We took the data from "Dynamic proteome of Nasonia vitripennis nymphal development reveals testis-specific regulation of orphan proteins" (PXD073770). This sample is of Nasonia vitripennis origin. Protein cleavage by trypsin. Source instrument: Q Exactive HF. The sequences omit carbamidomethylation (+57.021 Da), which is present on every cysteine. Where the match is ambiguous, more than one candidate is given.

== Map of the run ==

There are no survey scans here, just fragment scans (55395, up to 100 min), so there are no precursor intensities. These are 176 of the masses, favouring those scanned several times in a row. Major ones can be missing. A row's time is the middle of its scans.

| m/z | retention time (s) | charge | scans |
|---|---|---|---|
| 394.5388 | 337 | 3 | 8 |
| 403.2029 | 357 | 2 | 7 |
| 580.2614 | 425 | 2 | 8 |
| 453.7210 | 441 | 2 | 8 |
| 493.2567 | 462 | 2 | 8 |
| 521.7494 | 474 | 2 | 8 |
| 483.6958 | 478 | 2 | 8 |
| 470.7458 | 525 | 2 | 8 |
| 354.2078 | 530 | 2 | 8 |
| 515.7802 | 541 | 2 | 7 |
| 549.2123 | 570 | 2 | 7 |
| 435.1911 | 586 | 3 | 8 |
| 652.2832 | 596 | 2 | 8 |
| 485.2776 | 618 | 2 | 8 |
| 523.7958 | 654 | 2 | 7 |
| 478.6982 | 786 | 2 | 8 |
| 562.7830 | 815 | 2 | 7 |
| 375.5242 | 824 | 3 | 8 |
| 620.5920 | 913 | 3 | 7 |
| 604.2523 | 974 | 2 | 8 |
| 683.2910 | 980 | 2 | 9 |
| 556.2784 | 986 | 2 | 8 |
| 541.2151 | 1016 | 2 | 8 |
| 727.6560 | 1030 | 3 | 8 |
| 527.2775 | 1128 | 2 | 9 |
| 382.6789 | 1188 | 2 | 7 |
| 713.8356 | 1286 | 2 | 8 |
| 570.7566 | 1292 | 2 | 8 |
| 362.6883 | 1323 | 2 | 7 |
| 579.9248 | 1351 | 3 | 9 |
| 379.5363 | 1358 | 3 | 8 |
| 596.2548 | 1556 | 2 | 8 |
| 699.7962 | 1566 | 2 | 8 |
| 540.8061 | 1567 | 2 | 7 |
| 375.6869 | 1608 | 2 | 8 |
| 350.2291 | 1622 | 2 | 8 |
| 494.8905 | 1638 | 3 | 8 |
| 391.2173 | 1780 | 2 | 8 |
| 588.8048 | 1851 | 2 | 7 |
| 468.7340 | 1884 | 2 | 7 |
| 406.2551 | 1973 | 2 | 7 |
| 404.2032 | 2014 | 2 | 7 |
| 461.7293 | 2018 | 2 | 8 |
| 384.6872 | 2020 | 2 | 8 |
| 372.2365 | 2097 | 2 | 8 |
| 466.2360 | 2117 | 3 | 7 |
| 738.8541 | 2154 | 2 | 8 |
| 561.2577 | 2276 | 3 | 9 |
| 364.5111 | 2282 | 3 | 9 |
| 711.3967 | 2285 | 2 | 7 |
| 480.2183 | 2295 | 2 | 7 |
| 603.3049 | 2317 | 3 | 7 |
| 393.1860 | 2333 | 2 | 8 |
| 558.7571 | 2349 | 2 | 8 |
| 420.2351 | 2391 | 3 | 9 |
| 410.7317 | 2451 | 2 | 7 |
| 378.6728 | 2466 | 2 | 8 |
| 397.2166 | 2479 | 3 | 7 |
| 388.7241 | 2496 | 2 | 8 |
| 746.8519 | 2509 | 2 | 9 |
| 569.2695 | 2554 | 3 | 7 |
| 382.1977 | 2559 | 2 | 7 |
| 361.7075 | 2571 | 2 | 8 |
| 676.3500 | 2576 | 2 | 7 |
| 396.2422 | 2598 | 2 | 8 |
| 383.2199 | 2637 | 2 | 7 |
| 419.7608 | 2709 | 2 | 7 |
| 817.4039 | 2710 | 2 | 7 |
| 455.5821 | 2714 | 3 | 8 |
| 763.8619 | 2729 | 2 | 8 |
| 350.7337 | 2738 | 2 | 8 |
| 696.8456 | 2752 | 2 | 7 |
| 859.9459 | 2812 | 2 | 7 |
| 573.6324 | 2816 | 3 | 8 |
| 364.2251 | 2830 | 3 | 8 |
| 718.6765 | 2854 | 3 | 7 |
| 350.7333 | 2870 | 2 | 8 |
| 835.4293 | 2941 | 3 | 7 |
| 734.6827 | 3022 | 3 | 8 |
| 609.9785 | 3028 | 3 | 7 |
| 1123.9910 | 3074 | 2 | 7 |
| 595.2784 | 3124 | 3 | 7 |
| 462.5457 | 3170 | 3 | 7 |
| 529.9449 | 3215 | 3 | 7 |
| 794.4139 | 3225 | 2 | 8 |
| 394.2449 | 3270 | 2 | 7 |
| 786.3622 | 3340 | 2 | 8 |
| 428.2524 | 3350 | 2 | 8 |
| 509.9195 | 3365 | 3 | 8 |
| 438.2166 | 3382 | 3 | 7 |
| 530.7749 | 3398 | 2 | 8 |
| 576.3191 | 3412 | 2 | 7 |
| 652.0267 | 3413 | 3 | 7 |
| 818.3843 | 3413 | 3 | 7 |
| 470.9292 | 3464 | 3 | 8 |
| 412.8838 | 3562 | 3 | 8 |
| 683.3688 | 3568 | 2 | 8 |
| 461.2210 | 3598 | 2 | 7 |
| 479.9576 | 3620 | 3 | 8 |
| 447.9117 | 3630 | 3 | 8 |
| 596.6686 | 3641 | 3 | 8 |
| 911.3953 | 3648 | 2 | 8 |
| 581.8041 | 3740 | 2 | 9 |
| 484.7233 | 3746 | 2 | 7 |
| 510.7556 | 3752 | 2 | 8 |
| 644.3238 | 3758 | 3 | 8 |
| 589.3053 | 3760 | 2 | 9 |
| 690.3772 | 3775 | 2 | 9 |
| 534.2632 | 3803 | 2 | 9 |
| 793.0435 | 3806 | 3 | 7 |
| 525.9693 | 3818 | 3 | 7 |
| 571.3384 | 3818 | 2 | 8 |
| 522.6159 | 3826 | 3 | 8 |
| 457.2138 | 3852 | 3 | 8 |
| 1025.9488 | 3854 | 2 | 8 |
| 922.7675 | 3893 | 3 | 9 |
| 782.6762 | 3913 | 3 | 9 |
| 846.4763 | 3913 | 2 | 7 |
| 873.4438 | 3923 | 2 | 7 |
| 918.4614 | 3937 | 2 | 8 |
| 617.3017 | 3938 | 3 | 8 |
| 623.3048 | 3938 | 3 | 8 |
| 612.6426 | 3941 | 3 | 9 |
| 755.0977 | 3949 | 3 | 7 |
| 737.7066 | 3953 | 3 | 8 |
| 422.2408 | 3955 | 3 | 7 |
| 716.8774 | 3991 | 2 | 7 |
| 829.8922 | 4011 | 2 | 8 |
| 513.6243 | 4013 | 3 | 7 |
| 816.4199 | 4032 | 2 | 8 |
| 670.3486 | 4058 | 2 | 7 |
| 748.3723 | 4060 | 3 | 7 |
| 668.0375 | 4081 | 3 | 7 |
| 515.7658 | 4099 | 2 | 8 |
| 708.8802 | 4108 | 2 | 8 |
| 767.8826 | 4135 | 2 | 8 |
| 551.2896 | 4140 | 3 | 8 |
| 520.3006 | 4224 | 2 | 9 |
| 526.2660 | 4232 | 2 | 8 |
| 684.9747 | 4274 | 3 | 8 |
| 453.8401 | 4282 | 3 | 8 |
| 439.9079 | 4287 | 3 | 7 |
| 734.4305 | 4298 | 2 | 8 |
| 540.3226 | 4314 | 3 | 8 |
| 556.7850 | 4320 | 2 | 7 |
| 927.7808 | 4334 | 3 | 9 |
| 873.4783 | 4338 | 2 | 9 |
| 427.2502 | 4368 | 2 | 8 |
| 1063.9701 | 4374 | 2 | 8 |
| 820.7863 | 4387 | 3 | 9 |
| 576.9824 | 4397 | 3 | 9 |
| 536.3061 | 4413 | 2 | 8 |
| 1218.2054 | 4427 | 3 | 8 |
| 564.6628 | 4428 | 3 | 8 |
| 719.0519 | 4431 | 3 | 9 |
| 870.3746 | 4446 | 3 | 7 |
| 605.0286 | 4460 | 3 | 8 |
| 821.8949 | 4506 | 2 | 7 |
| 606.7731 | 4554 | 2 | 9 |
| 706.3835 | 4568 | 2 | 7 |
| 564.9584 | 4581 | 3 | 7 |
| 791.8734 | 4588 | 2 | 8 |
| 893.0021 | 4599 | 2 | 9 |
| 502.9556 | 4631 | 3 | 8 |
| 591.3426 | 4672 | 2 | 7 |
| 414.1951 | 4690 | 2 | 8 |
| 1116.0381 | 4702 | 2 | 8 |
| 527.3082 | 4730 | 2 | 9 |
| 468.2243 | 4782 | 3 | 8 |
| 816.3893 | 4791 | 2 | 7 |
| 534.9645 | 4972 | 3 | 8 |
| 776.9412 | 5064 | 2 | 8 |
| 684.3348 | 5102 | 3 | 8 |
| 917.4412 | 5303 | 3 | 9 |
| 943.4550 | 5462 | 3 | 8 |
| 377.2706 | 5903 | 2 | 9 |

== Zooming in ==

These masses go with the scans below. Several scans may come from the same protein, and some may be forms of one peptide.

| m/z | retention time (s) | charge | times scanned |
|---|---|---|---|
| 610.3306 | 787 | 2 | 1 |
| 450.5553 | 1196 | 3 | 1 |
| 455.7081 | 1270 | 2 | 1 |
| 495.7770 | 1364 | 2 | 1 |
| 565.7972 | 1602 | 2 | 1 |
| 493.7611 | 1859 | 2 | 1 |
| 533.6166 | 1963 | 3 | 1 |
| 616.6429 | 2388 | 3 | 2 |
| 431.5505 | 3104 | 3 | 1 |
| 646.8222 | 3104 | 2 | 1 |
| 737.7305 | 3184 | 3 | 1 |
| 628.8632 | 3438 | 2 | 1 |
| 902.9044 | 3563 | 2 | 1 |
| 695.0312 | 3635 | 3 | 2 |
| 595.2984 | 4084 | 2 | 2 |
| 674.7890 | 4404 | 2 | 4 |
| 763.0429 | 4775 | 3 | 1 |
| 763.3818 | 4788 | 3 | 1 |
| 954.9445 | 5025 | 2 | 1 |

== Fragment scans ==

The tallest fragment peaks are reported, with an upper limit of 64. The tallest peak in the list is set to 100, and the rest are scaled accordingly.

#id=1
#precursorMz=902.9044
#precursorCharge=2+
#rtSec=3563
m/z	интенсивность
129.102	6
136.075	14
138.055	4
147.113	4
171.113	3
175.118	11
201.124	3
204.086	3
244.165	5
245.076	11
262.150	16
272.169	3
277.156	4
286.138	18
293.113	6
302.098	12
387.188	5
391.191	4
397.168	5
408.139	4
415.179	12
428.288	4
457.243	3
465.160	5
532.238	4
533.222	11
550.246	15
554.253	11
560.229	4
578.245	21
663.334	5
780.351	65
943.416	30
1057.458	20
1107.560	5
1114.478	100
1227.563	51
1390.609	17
Putative peptide: LGDEYLGNYPEYESR
Estimated confidence: 99%
Protein: Helicase SKI2W (A0A7M7T7Q7)
Peak identities: 136.075: imm(Y); 171.113: b2; 175.118: y1; 245.076: int. DE; 262.150: y2; 277.156: int. YL; 286.138: b3; 293.113: int. EY; 302.098: int. GDE; 387.188: a4; 391.191: y3; 397.168: b4-H2O; 408.139: int. DEY; 415.179: b4; 465.160: int. GDEY; 550.246: a5; 554.253: y4; 560.229: b5-H2O; 578.245: b5; 780.351: y6; 943.416: y7; 1057.458: y8; 1114.478: y9; 1227.563: y10; 1390.609: y11

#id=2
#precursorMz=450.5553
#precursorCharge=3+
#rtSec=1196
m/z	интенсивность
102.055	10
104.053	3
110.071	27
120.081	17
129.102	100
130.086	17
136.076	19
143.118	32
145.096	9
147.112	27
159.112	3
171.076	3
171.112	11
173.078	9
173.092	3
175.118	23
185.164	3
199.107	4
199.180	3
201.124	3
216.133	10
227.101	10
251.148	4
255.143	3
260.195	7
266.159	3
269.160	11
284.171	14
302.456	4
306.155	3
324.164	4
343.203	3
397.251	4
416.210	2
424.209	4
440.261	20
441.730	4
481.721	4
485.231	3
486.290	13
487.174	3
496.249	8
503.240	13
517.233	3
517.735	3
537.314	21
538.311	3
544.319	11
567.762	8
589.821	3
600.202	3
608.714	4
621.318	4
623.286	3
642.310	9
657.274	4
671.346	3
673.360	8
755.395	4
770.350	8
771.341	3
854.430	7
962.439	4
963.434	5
Putative peptide: LHHDRMQQER
Estimated confidence: 45%
Protein: Arginine-glutamic acid dipeptide repeats protein (A0A7M7IV12), if the peptide is right
Peak identities: 102.055: imm(E); 104.053: imm(M); 110.071: imm(H); 175.118: y1; 251.148: b2; 424.209: y6++; 481.721: y7++; 485.231: b4-H2O; 503.240: b4; 642.310: b5-NH3; 962.439: y7

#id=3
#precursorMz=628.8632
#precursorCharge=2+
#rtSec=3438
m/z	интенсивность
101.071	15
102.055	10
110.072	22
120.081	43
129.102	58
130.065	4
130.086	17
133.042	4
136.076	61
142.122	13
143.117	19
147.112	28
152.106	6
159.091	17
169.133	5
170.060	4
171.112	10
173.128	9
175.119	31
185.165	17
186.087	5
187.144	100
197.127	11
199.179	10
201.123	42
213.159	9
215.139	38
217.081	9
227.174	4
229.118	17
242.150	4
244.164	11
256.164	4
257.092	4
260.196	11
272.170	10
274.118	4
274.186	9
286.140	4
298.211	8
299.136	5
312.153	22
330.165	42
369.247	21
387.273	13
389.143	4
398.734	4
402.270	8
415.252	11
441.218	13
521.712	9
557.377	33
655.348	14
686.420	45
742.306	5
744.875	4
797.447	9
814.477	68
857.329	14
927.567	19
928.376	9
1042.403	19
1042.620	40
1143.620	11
Putative peptide: LTDIQEGIIVR
Estimated confidence: 99%
Protein: Helicase SKI2W (A0A7M7T7Q7)
Peak identities: 101.071: imm(Q); 102.055: imm(E); 175.119: y1; 187.144: a2; 197.127: b2-H2O; 215.139: b2; 274.186: y2; 312.153: b3-H2O; 330.165: b3; 387.273: y3; 398.734: y7-H2O++; 557.377: y5; 686.420: y6; 797.447: y7-NH3; 814.477: y7; 927.567: y8

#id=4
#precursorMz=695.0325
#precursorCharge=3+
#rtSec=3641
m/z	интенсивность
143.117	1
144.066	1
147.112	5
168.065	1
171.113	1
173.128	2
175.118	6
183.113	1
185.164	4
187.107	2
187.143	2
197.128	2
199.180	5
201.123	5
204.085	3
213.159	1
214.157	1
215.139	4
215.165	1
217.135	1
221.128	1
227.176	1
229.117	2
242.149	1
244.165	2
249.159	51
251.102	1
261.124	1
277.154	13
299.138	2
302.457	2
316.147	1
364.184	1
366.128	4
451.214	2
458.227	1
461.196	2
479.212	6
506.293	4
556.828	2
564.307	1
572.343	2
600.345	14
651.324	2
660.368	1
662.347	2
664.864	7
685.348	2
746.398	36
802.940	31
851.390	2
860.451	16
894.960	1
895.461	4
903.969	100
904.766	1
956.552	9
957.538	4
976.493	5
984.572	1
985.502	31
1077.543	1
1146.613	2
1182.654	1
Putative peptide: IYSDIYESRPTSVGINLR
Estimated confidence: 99%
Protein: Uncharacterized protein (103315534, A0A7M7QJW6)
Peak identities: 143.117: int. GI-CO; 171.113: int. GI; 175.118: y1; 187.107: int. SV; 201.123: int. DI-CO; 229.117: int. DI; 249.159: a2; 251.102: int. YS; 277.154: b2; 316.147: int. SDI; 364.184: b3; 366.128: int. YSD; 451.214: a4; 479.212: b4; 556.828: y10++; 600.345: y11++; 664.864: y12++; 746.398: y13++; 802.940: y14++; 860.451: y15++; 894.960: y16-H2O++; 895.461: y16-NH3++; 903.969: y16++; 956.552: y9; 976.493: y17-H2O++; 985.502: y17++; 1182.654: y11-NH3

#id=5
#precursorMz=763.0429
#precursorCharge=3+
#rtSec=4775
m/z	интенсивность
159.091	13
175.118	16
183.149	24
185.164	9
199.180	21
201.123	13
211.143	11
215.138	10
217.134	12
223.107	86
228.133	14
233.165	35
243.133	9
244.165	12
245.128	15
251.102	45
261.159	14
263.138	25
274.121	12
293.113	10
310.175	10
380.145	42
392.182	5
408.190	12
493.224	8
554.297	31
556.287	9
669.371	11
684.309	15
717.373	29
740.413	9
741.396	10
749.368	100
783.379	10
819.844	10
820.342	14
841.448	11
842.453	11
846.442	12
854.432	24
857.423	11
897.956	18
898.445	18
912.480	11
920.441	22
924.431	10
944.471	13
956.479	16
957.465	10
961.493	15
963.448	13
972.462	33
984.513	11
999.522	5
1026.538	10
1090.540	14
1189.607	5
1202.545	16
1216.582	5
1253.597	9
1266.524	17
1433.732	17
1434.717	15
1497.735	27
Putative peptide: SYELSPIPFYGIHVAQM(+15.99)YR
Estimated confidence: 99%
Protein: Uncharacterized protein (103315534, A0A7M7QJW6)
Peak identities: 175.118: y1; 223.107: a2; 251.102: b2; 380.145: b3; 408.190: int. PFY; 493.224: b4; 684.309: y5; 717.373: y12-CH4SO++; 749.368: y12++; 783.379: y6; 854.432: y14++; 897.956: y15++; 920.441: y7; 1026.538: y9-CH4SO; 1090.540: y9; 1189.607: y10-CH4SO; 1253.597: y10; 1433.732: y12-CH4SO; 1497.735: y12

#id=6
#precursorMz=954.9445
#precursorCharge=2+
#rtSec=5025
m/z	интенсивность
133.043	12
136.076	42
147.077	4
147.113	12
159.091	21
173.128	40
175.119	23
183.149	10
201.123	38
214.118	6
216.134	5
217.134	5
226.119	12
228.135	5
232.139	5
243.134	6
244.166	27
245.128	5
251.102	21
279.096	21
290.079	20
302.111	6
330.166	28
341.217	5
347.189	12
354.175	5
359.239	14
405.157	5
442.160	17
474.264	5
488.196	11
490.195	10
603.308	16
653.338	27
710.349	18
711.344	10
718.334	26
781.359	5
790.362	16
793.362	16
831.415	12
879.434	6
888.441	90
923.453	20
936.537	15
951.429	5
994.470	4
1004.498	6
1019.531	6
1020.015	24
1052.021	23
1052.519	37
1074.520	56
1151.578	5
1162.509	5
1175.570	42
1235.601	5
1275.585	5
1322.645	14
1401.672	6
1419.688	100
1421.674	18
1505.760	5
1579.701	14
Putative peptide: SLECPFTWGIDEDLAR
Estimated confidence: 99%
Protein: Uncharacterized protein (103315534, A0A7M7QJW6)
Peak identities: 133.043: imm(C(cam)); 159.091: imm(W); 173.128: a2; 175.119: y1; 201.123: b2; 217.134: int. PF-CO; 243.134: int. LE; 245.128: int. PF; 290.079: int. EC; 330.166: b3; 359.239: y3; 405.157: int. CPF; 474.264: y4; 490.195: b4; 603.308: y5; 710.349: y12++; 718.334: y6; 781.359: y13-H2O++; 790.362: y13++; 831.415: y7; 888.441: y8; 1074.520: y9; 1175.570: y10; 1322.645: y11; 1401.672: y12-H2O; 1419.688: y12; 1579.701: y13

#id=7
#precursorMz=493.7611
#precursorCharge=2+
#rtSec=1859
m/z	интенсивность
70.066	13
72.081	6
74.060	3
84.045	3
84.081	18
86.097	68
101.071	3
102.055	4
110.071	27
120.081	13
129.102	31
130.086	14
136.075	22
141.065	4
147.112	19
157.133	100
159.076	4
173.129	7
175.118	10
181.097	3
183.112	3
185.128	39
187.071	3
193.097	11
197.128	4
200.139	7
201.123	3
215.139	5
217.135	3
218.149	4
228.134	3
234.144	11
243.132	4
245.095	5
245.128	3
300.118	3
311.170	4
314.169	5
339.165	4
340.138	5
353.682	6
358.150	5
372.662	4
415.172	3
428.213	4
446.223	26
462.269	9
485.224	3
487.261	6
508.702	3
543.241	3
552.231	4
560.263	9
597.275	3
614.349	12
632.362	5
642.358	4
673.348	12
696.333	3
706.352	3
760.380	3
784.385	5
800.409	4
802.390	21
Putative peptide: AIELNPDSK
Estimated confidence: 99%
Protein: Uncharacterized protein (103315534, A0A7M7QJW6)
Peak identities: 70.066: imm(P); 84.045: imm(E-H2O); 84.081: imm(K-NH3); 86.097: imm(L/I); 102.055: imm(E); 129.102: y1-H2O; 130.086: y1-NH3; 147.112: y1; 157.133: a2; 185.128: b2; 200.139: int. LN-CO; 215.139: int. IE-CO; 228.134: int. LN; 234.144: y2; 243.132: int. IE; 300.118: int. PDS; 314.169: b3; 428.213: y4-H2O; 446.223: y4; 543.241: y5-NH3; 560.263: y5; 673.348: y6; 784.385: y7-H2O; 802.390: y7

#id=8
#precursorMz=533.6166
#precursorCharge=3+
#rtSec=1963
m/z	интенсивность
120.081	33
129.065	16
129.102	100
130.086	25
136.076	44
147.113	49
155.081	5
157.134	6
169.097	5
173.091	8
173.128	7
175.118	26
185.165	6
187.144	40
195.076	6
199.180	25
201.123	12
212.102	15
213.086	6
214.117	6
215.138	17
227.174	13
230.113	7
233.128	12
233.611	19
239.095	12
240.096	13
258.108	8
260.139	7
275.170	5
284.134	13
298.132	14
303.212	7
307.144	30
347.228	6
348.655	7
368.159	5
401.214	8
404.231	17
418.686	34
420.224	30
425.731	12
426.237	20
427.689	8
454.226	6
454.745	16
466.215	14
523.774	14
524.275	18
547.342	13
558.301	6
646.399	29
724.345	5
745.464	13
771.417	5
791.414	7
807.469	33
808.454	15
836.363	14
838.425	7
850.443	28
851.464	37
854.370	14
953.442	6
Putative peptide: RGHDETGTVIILCK
Estimated confidence: 99%
Protein: Helicase SKI2W (A0A7M7T7Q7)
Peak identities: 129.102: y1-H2O; 130.086: y1-NH3; 147.113: y1; 233.611: b4++; 298.132: b5++; 307.144: y2; 348.655: b6++; 368.159: b7-H2O++; 418.686: b8-H2O++; 420.224: y3; 427.689: b8++; 466.215: b4; 558.301: y10-H2O++; 646.399: y5; 745.464: y6; 836.363: b8-H2O; 854.370: b8; 953.442: b9

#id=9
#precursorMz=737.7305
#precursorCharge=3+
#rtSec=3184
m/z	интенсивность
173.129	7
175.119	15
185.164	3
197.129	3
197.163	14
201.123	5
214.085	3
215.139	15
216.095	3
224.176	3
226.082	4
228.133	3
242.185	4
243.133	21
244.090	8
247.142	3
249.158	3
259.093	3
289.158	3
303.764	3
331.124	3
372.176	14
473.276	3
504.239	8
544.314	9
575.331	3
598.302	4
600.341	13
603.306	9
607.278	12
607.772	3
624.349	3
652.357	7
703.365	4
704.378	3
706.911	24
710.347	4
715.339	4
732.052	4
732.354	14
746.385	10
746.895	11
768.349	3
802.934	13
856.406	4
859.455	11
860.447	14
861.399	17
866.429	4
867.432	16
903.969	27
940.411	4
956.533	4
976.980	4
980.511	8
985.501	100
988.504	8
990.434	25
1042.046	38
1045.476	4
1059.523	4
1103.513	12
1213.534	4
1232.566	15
Against scan 4, this peptide measures about 128.09 Da heavier. Recurring here: that scan's y1, y9, y11++, y13++, y14++, y15++, y16++ and y17++.
Putative peptide: KIYSDIYESRPTSVGINLR
Estimated confidence: 90%
Protein: Uncharacterized protein (103315534, A0A7M7QJW6)
Peak identities: 175.119: y1; 224.176: b2-H2O; 228.133: int. IN; 242.185: b2; 600.341: y11++; 703.365: b6-NH3; 732.052: p-NH3+++; 746.385: y13++; 802.934: y14++; 860.447: y15++; 866.429: b7-NH3; 903.969: y16++; 956.533: y9; 976.980: y17-NH3++; 985.501: y17++; 1042.046: y18++
Probably mixed in: SLTNAESEVAALNR [z=2] - 201.123: b2; 289.158: y2; 473.276: y4; 544.314: y5; 859.455: y8; 988.504: y9

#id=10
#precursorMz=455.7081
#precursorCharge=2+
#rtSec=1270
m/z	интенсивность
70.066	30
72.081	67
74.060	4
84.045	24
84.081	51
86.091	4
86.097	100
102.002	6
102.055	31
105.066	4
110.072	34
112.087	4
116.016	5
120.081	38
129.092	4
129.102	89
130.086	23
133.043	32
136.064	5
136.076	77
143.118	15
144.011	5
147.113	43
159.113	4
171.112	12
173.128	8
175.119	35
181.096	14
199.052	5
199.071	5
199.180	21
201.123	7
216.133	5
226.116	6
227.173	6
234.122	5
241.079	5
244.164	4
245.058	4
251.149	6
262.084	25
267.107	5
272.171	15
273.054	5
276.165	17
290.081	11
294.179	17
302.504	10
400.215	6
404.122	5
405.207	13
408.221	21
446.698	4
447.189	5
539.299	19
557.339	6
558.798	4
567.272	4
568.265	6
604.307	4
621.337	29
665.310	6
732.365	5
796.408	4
Putative peptide: CENVNFK
Estimated confidence: 99%
Protein: Uncharacterized protein (103315534, A0A7M7QJW6)
Peak identities: 72.081: imm(V); 84.045: imm(E-H2O); 84.081: imm(K-NH3); 102.055: imm(E); 120.081: imm(F); 129.102: y1-H2O; 130.086: y1-NH3; 133.043: a1; 147.113: y1; 262.084: a2; 290.081: b2; 294.179: y2; 404.122: b3; 408.221: y3; 446.698: p-H2O++; 447.189: p-NH3++; 604.307: y5-NH3; 621.337: y5; 732.365: y6-H2O

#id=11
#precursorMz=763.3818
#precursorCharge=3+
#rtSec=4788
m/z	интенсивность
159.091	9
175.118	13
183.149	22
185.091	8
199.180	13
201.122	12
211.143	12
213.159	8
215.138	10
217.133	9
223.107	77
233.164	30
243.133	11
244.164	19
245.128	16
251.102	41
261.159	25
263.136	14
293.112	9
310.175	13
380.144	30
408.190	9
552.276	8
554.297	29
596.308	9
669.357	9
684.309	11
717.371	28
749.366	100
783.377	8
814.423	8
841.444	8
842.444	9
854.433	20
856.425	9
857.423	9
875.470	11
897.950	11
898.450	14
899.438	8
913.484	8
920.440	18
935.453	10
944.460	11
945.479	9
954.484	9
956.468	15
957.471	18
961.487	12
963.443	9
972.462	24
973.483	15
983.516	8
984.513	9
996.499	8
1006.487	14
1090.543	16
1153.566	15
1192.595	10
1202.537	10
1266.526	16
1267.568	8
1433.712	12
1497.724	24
Putative peptide: SYELSPIPFYGIHVAQM(+15.99)YR isolated at M+1
Estimated confidence: 99%
Protein: Uncharacterized protein (103315534, A0A7M7QJW6)
Peak identities: 175.118: y1; 223.107: a2; 251.102: b2; 380.144: b3; 408.190: int. PFY; 684.309: y5; 717.371: y12-CH4SO++; 749.366: y12++; 783.377: y6; 854.433: y14++; 897.950: y15++; 898.450: y15++ 13C; 920.440: y7; 945.479: y16-H2O++; 954.484: y16++; 1090.543: y9; 1497.724: y12

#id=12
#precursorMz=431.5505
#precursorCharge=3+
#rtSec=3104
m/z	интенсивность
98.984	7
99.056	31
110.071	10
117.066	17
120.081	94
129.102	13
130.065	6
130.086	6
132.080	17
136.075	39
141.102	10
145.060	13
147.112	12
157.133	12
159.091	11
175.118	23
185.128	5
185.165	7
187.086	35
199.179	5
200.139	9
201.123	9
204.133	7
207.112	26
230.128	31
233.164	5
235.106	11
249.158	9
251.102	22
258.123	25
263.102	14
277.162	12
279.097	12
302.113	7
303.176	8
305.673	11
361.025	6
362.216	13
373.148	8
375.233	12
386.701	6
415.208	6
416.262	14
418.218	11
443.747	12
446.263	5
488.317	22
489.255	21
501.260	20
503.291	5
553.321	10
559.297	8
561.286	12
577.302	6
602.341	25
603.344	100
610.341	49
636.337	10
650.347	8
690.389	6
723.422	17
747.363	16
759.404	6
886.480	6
Putative peptide: GSFDYLGHLQR
Estimated confidence: 99%
Protein: Uncharacterized protein (103315534, A0A7M7QJW6)
Peak identities: 110.071: imm(H); 117.066: a2; 120.081: imm(F); 136.075: imm(Y); 145.060: b2; 175.118: y1; 277.162: y4++; 303.176: y2; 305.673: y5++; 362.216: y6++; 416.262: y3; 443.747: y7++; 501.260: y8++; 553.321: y4; 610.341: y5; 723.422: y6; 886.480: y7
Probably mixed in: IHPQTIIAGWR [z=3] - 418.218: y3; 489.255: y4; 602.341: y5; 690.389: b6

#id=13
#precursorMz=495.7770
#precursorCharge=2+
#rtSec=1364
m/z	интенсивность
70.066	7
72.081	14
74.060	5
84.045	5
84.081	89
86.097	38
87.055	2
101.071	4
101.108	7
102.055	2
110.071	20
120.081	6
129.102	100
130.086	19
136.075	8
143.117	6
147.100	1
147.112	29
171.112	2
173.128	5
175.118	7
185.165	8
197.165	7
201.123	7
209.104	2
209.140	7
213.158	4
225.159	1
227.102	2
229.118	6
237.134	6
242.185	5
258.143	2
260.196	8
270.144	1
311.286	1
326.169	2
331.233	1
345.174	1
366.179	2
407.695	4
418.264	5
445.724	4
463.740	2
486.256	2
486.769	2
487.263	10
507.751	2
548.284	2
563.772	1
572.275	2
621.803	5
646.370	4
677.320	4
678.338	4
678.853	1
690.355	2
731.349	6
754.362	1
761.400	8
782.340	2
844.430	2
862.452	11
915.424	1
Putative peptide: KTDLDSALK
Estimated confidence: 99%
Protein: Uncharacterized protein (103315534, A0A7M7QJW6)
Peak identities: 74.060: imm(T); 84.081: imm(K-NH3); 86.097: imm(L/I); 101.108: a1; 129.102: y1-H2O; 130.086: y1-NH3; 147.112: y1; 201.123: y4-NH3++; 242.185: y2-H2O; 258.143: y5-H2O++; 260.196: y2; 331.233: y3; 345.174: b3; 366.179: b7++; 418.264: y4; 486.769: p-H2O++; 487.263: p-NH3++; 646.370: y6; 731.349: b7; 761.400: y7; 844.430: b8; 862.452: y8

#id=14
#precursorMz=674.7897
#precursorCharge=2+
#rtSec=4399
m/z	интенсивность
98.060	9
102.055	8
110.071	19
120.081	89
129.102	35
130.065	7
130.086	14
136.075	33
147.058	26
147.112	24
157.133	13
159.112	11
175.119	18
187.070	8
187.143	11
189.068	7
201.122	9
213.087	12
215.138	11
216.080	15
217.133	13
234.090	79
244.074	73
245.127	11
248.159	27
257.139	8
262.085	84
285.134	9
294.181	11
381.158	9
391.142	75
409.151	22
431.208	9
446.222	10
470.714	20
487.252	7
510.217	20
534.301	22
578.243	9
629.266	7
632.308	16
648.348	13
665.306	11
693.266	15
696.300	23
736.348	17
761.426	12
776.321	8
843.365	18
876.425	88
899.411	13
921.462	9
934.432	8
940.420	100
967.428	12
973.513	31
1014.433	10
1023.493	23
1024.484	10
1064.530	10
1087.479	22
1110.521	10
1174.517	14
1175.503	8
Putative peptide: ADFDYAEVMMR isolated at M+1
Estimated confidence: 90%
Protein: Uncharacterized protein (103315534, A0A7M7QJW6)
Peak identities: 102.055: imm(E); 120.081: imm(F); 136.075: imm(Y); 175.119: y1; 187.070: b2; 665.306: y5; 736.348: y6; 899.411: y7; 1014.433: y8

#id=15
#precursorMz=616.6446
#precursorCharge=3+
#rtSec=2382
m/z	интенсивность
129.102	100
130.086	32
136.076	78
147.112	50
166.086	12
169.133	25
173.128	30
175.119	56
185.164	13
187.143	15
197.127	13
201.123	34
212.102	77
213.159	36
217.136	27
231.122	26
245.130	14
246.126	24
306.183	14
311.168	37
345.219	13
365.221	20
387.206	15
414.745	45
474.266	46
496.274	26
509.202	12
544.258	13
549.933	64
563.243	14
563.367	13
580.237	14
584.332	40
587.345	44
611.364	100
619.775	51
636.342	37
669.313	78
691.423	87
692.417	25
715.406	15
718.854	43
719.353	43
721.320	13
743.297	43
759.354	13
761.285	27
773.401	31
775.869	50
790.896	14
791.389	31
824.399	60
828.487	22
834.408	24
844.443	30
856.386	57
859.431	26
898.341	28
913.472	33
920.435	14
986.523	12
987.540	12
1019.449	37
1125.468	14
Putative peptide: RPVPLQHYLYTGCDK isolated at M+1
Estimated confidence: 99%
Protein: Helicase SKI2W (A0A7M7T7Q7)
Peak identities: 129.102: y1-H2O; 130.086: y1-NH3; 136.076: imm(Y); 147.112: y1; 414.745: b7++; 496.274: b8++; 563.367: b5; 580.237: y5; 691.423: b6; 743.297: y6; 828.487: b7; 856.386: y7; 1019.449: y8

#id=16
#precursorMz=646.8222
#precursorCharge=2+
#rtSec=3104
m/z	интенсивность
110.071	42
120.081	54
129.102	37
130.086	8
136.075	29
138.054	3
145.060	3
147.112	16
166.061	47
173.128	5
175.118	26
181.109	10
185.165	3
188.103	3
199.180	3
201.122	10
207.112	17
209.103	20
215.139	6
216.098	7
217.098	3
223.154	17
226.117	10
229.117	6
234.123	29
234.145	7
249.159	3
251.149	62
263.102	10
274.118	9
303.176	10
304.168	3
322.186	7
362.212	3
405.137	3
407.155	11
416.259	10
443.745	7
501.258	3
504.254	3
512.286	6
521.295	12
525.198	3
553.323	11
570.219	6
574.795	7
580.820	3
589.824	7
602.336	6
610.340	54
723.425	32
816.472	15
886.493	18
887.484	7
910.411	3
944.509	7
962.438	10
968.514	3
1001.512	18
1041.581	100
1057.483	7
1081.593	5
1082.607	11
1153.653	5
The same neutral mass as scan 12, at another charge and at about the same time. The peaks in common include that scan's y3, y4, y5, y6, y6++, y7, y7++ and y8++.
Putative peptide: GSFDYLGHLQR
Estimated confidence: 99%
Protein: Uncharacterized protein (103315534, A0A7M7QJW6)
Peak identities: 110.071: imm(H); 120.081: imm(F); 136.075: imm(Y); 145.060: b2; 175.118: y1; 274.118: b3-H2O; 303.176: y2; 362.212: y6++; 407.155: b4; 416.259: y3; 443.745: y7++; 501.258: y8++; 553.323: y4; 570.219: b5; 574.795: y9++; 610.340: y5; 723.425: y6; 886.493: y7; 1001.512: y8

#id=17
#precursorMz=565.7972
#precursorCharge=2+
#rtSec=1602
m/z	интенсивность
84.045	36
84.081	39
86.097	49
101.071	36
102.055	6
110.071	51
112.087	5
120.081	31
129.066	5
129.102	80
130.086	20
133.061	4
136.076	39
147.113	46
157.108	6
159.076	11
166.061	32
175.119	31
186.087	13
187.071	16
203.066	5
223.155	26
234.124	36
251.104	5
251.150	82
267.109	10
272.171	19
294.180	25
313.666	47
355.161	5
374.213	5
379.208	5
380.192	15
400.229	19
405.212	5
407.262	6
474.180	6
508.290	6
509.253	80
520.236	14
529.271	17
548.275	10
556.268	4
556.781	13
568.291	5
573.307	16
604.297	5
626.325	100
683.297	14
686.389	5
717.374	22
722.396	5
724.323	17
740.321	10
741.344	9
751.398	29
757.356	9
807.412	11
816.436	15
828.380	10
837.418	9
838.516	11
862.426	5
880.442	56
Putative peptide: LHESQEIFK
Estimated confidence: 99%
Protein: Uncharacterized protein (103315534, A0A7M7QJW6)
Peak identities: 84.045: imm(E-H2O); 84.081: imm(K-NH3); 86.097: imm(L/I); 101.071: imm(Q); 102.055: imm(E); 110.071: imm(H); 120.081: imm(F); 129.102: y1-H2O; 130.086: y1-NH3; 147.113: y1; 223.155: a2; 251.150: b2; 267.109: int. HE; 294.180: y2; 380.192: b3; 407.262: y3; 474.180: int. ESQE; 509.253: y8++; 724.323: b6; 751.398: y6; 862.426: y7-H2O; 880.442: y7

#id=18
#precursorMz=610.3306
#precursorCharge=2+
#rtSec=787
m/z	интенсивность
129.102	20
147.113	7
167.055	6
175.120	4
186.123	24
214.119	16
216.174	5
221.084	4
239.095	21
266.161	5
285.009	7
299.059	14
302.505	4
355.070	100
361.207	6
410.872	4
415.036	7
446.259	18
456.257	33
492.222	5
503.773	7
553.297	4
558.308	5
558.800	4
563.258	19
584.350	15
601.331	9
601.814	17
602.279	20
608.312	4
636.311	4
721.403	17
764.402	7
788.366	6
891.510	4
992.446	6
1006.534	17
Putative peptide: NVDGLHKPSPR
Estimated confidence: 99%
Protein: Uncharacterized protein (103315534, A0A7M7QJW6)
Peak identities: 175.120: y1; 186.123: a2; 214.119: b2; 266.161: int. HK; 361.207: y6++; 446.259: y8++; 456.257: y4; 503.773: y9++; 584.350: y5; 601.331: p-H2O++; 601.814: p-NH3++; 608.312: a6; 636.311: b6; 721.403: y6; 764.402: b7; 891.510: y8; 1006.534: y9

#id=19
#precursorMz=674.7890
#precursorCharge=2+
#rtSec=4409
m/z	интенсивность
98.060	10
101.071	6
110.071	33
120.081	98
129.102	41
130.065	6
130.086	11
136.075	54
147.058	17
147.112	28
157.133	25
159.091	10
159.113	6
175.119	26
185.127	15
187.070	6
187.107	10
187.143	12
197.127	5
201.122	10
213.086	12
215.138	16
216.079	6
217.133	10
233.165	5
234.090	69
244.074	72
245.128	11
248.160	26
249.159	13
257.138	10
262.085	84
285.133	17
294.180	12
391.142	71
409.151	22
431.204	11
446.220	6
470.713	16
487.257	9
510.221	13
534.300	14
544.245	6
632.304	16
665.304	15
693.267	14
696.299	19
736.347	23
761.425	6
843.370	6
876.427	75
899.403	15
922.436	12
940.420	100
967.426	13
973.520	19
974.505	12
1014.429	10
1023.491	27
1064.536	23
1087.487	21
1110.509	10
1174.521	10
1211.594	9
Putative peptide: ADFDYAEVMMR isolated at M+1
Estimated confidence: 90%
Protein: Uncharacterized protein (103315534, A0A7M7QJW6)
Peak identities: 120.081: imm(F); 136.075: imm(Y); 175.119: y1; 187.070: b2; 665.304: y5; 736.347: y6; 899.403: y7; 1014.429: y8

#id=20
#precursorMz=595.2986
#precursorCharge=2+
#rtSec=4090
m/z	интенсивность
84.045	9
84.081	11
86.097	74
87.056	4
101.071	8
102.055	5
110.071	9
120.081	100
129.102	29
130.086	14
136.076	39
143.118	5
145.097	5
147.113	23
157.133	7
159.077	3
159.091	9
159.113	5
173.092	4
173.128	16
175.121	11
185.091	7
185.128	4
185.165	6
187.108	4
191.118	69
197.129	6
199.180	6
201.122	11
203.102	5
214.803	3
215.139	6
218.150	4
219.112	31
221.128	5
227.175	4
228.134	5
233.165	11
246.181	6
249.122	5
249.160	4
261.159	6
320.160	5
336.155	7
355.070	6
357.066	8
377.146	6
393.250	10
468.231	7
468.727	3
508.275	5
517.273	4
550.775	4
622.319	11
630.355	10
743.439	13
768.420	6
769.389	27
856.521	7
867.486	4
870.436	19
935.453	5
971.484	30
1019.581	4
Putative peptide: AFTTFNDFVK
Estimated confidence: 99%
Protein: Uncharacterized protein (103315534, A0A7M7QJW6)
Peak identities: 84.081: imm(K-NH3); 87.056: imm(N); 120.081: imm(F); 129.102: y1-H2O; 130.086: y1-NH3; 147.113: y1; 185.091: int. TT-H2O; 191.118: a2; 203.102: int. TT; 219.112: b2; 221.128: int. FT-CO; 246.181: y2; 249.122: int. FT; 320.160: b3; 377.146: int. FND; 393.250: y3; 508.275: y4; 550.775: y9-H2O++; 622.319: y5; 769.389: y6; 870.436: y7; 971.484: y8

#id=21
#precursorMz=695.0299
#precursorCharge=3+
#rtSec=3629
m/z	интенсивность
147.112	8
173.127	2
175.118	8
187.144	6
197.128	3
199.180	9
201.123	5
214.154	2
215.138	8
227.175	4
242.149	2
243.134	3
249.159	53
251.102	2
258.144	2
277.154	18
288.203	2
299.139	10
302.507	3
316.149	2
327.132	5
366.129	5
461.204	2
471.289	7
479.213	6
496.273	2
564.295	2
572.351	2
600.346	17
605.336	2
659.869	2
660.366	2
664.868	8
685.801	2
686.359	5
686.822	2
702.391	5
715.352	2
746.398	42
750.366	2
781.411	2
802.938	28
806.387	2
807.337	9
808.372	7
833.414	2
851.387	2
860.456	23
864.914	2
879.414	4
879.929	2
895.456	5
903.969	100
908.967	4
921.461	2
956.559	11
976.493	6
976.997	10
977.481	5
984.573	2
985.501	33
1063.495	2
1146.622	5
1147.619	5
Same precursor as scan 4 and at about the same time. The peaks in common include that scan's y9, y11++, y12++, y13++, y14++, y15++, y16++ and y17++.
Putative peptide: IYSDIYESRPTSVGINLR
Estimated confidence: 99%
Protein: Uncharacterized protein (103315534, A0A7M7QJW6)
Peak identities: 175.118: y1; 249.159: a2; 251.102: int. YS; 277.154: b2; 288.203: y2; 316.149: int. SDI; 366.129: int. YSD; 461.204: b4-H2O; 479.213: b4; 572.351: y5; 600.346: y11++; 664.868: y12++; 746.398: y13++; 802.938: y14++; 860.456: y15++; 895.456: y16-NH3++; 903.969: y16++; 956.559: y9; 976.493: y17-H2O++; 976.997: y17-H2O++ 13C; 985.501: y17++

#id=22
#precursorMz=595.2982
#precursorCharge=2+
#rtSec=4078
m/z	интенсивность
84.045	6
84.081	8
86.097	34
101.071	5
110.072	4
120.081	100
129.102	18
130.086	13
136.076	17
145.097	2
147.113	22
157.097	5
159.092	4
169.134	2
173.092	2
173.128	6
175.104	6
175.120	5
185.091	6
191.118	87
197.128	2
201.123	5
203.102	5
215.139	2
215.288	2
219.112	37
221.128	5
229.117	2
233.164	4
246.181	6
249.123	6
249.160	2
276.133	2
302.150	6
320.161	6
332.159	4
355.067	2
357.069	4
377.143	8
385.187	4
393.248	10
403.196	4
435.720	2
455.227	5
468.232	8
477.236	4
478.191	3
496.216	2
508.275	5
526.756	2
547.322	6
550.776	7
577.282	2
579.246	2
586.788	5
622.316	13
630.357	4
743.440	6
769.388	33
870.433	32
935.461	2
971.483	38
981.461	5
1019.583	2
The same precursor as scan 20 and at about the same time. The peaks in common include scan 20's y1, y2, y3, y4, y5, y6, y7 and y8.
Putative peptide: AFTTFNDFVK
Estimated confidence: 99%
Protein: Uncharacterized protein (103315534, A0A7M7QJW6)
Peak identities: 84.081: imm(K-NH3); 120.081: imm(F); 129.102: y1-H2O; 130.086: y1-NH3; 147.113: y1; 185.091: int. TT-H2O; 191.118: a2; 203.102: int. TT; 219.112: b2; 221.128: int. FT-CO; 246.181: y2; 249.123: int. FT; 302.150: b3-H2O; 320.161: b3; 377.143: int. FND; 393.248: y3; 403.196: b4-H2O; 435.720: y7++; 477.236: y8-H2O++; 478.191: int. TFND; 508.275: y4; 550.776: y9-H2O++; 586.788: p-NH3++; 622.316: y5; 769.388: y6; 870.433: y7; 971.483: y8

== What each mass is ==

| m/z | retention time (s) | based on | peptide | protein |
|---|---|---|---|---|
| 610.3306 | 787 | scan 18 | NVDGLHKPSPR | Uncharacterized protein (A0A7M7QJW6) |
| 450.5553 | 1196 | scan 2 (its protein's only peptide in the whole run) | LHHDRMQQER (only a guess) | Arginine-glutamic acid dipeptide repeats protein (A0A7M7IV12), if the peptide is right (rests on one peptide) |
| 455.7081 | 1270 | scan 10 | CENVNFK | Uncharacterized protein (A0A7M7QJW6) |
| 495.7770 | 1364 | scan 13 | KTDLDSALK | Uncharacterized protein (A0A7M7QJW6) |
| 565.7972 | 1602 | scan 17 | LHESQEIFK | Uncharacterized protein (A0A7M7QJW6) |
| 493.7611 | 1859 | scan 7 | AIELNPDSK | Uncharacterized protein (A0A7M7QJW6) |
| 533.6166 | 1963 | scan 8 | RGHDETGTVIILCK | Helicase SKI2W (A0A7M7T7Q7) |
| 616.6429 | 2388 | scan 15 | RPVPLQHYLYTGCDK isolated at M+1 | Helicase SKI2W (A0A7M7T7Q7) |
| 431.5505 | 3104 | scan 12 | GSFDYLGHLQR | Uncharacterized protein (A0A7M7QJW6) |
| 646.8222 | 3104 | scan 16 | GSFDYLGHLQR | Uncharacterized protein (A0A7M7QJW6) |
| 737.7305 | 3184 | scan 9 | KIYSDIYESRPTSVGINLR | Uncharacterized protein (A0A7M7QJW6) |
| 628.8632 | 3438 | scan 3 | LTDIQEGIIVR | Helicase SKI2W (A0A7M7T7Q7) |
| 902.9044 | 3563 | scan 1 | LGDEYLGNYPEYESR | Helicase SKI2W (A0A7M7T7Q7) |
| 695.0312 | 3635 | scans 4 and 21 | IYSDIYESRPTSVGINLR | Uncharacterized protein (A0A7M7QJW6) |
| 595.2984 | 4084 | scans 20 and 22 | AFTTFNDFVK | Uncharacterized protein (A0A7M7QJW6) |
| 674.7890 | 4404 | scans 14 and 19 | ADFDYAEVMMR isolated at M+1 | Uncharacterized protein (A0A7M7QJW6) |
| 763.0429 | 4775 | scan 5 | SYELSPIPFYGIHVAQM(+15.99)YR | Uncharacterized protein (A0A7M7QJW6) |
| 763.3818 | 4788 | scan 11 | SYELSPIPFYGIHVAQM(+15.99)YR isolated at M+1 | Uncharacterized protein (A0A7M7QJW6) |
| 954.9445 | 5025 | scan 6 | SLECPFTWGIDEDLAR | Uncharacterized protein (A0A7M7QJW6) |

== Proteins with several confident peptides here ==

- Scans 1, 3, 8 and 15: 4 peptides of Helicase SKI2W (A0A7M7T7Q7). These scans cover residues 466-480, 734-747, 1077-1091 and 1218-1228 of its 1277 residues.
- Scans 4, 5, 6, 7, 9, 10, 11, 12, 13, 14, 16, 17, 18, 19, 20, 21 and 22: 12 peptides of Uncharacterized protein (103315534, A0A7M7QJW6). These scans cover residues 87-102, 145-153, 263-273, 281-299, 309-327, 331-340, 390-400, 404-414, 419-425, 440-448 and 453-461 of its 529 residues.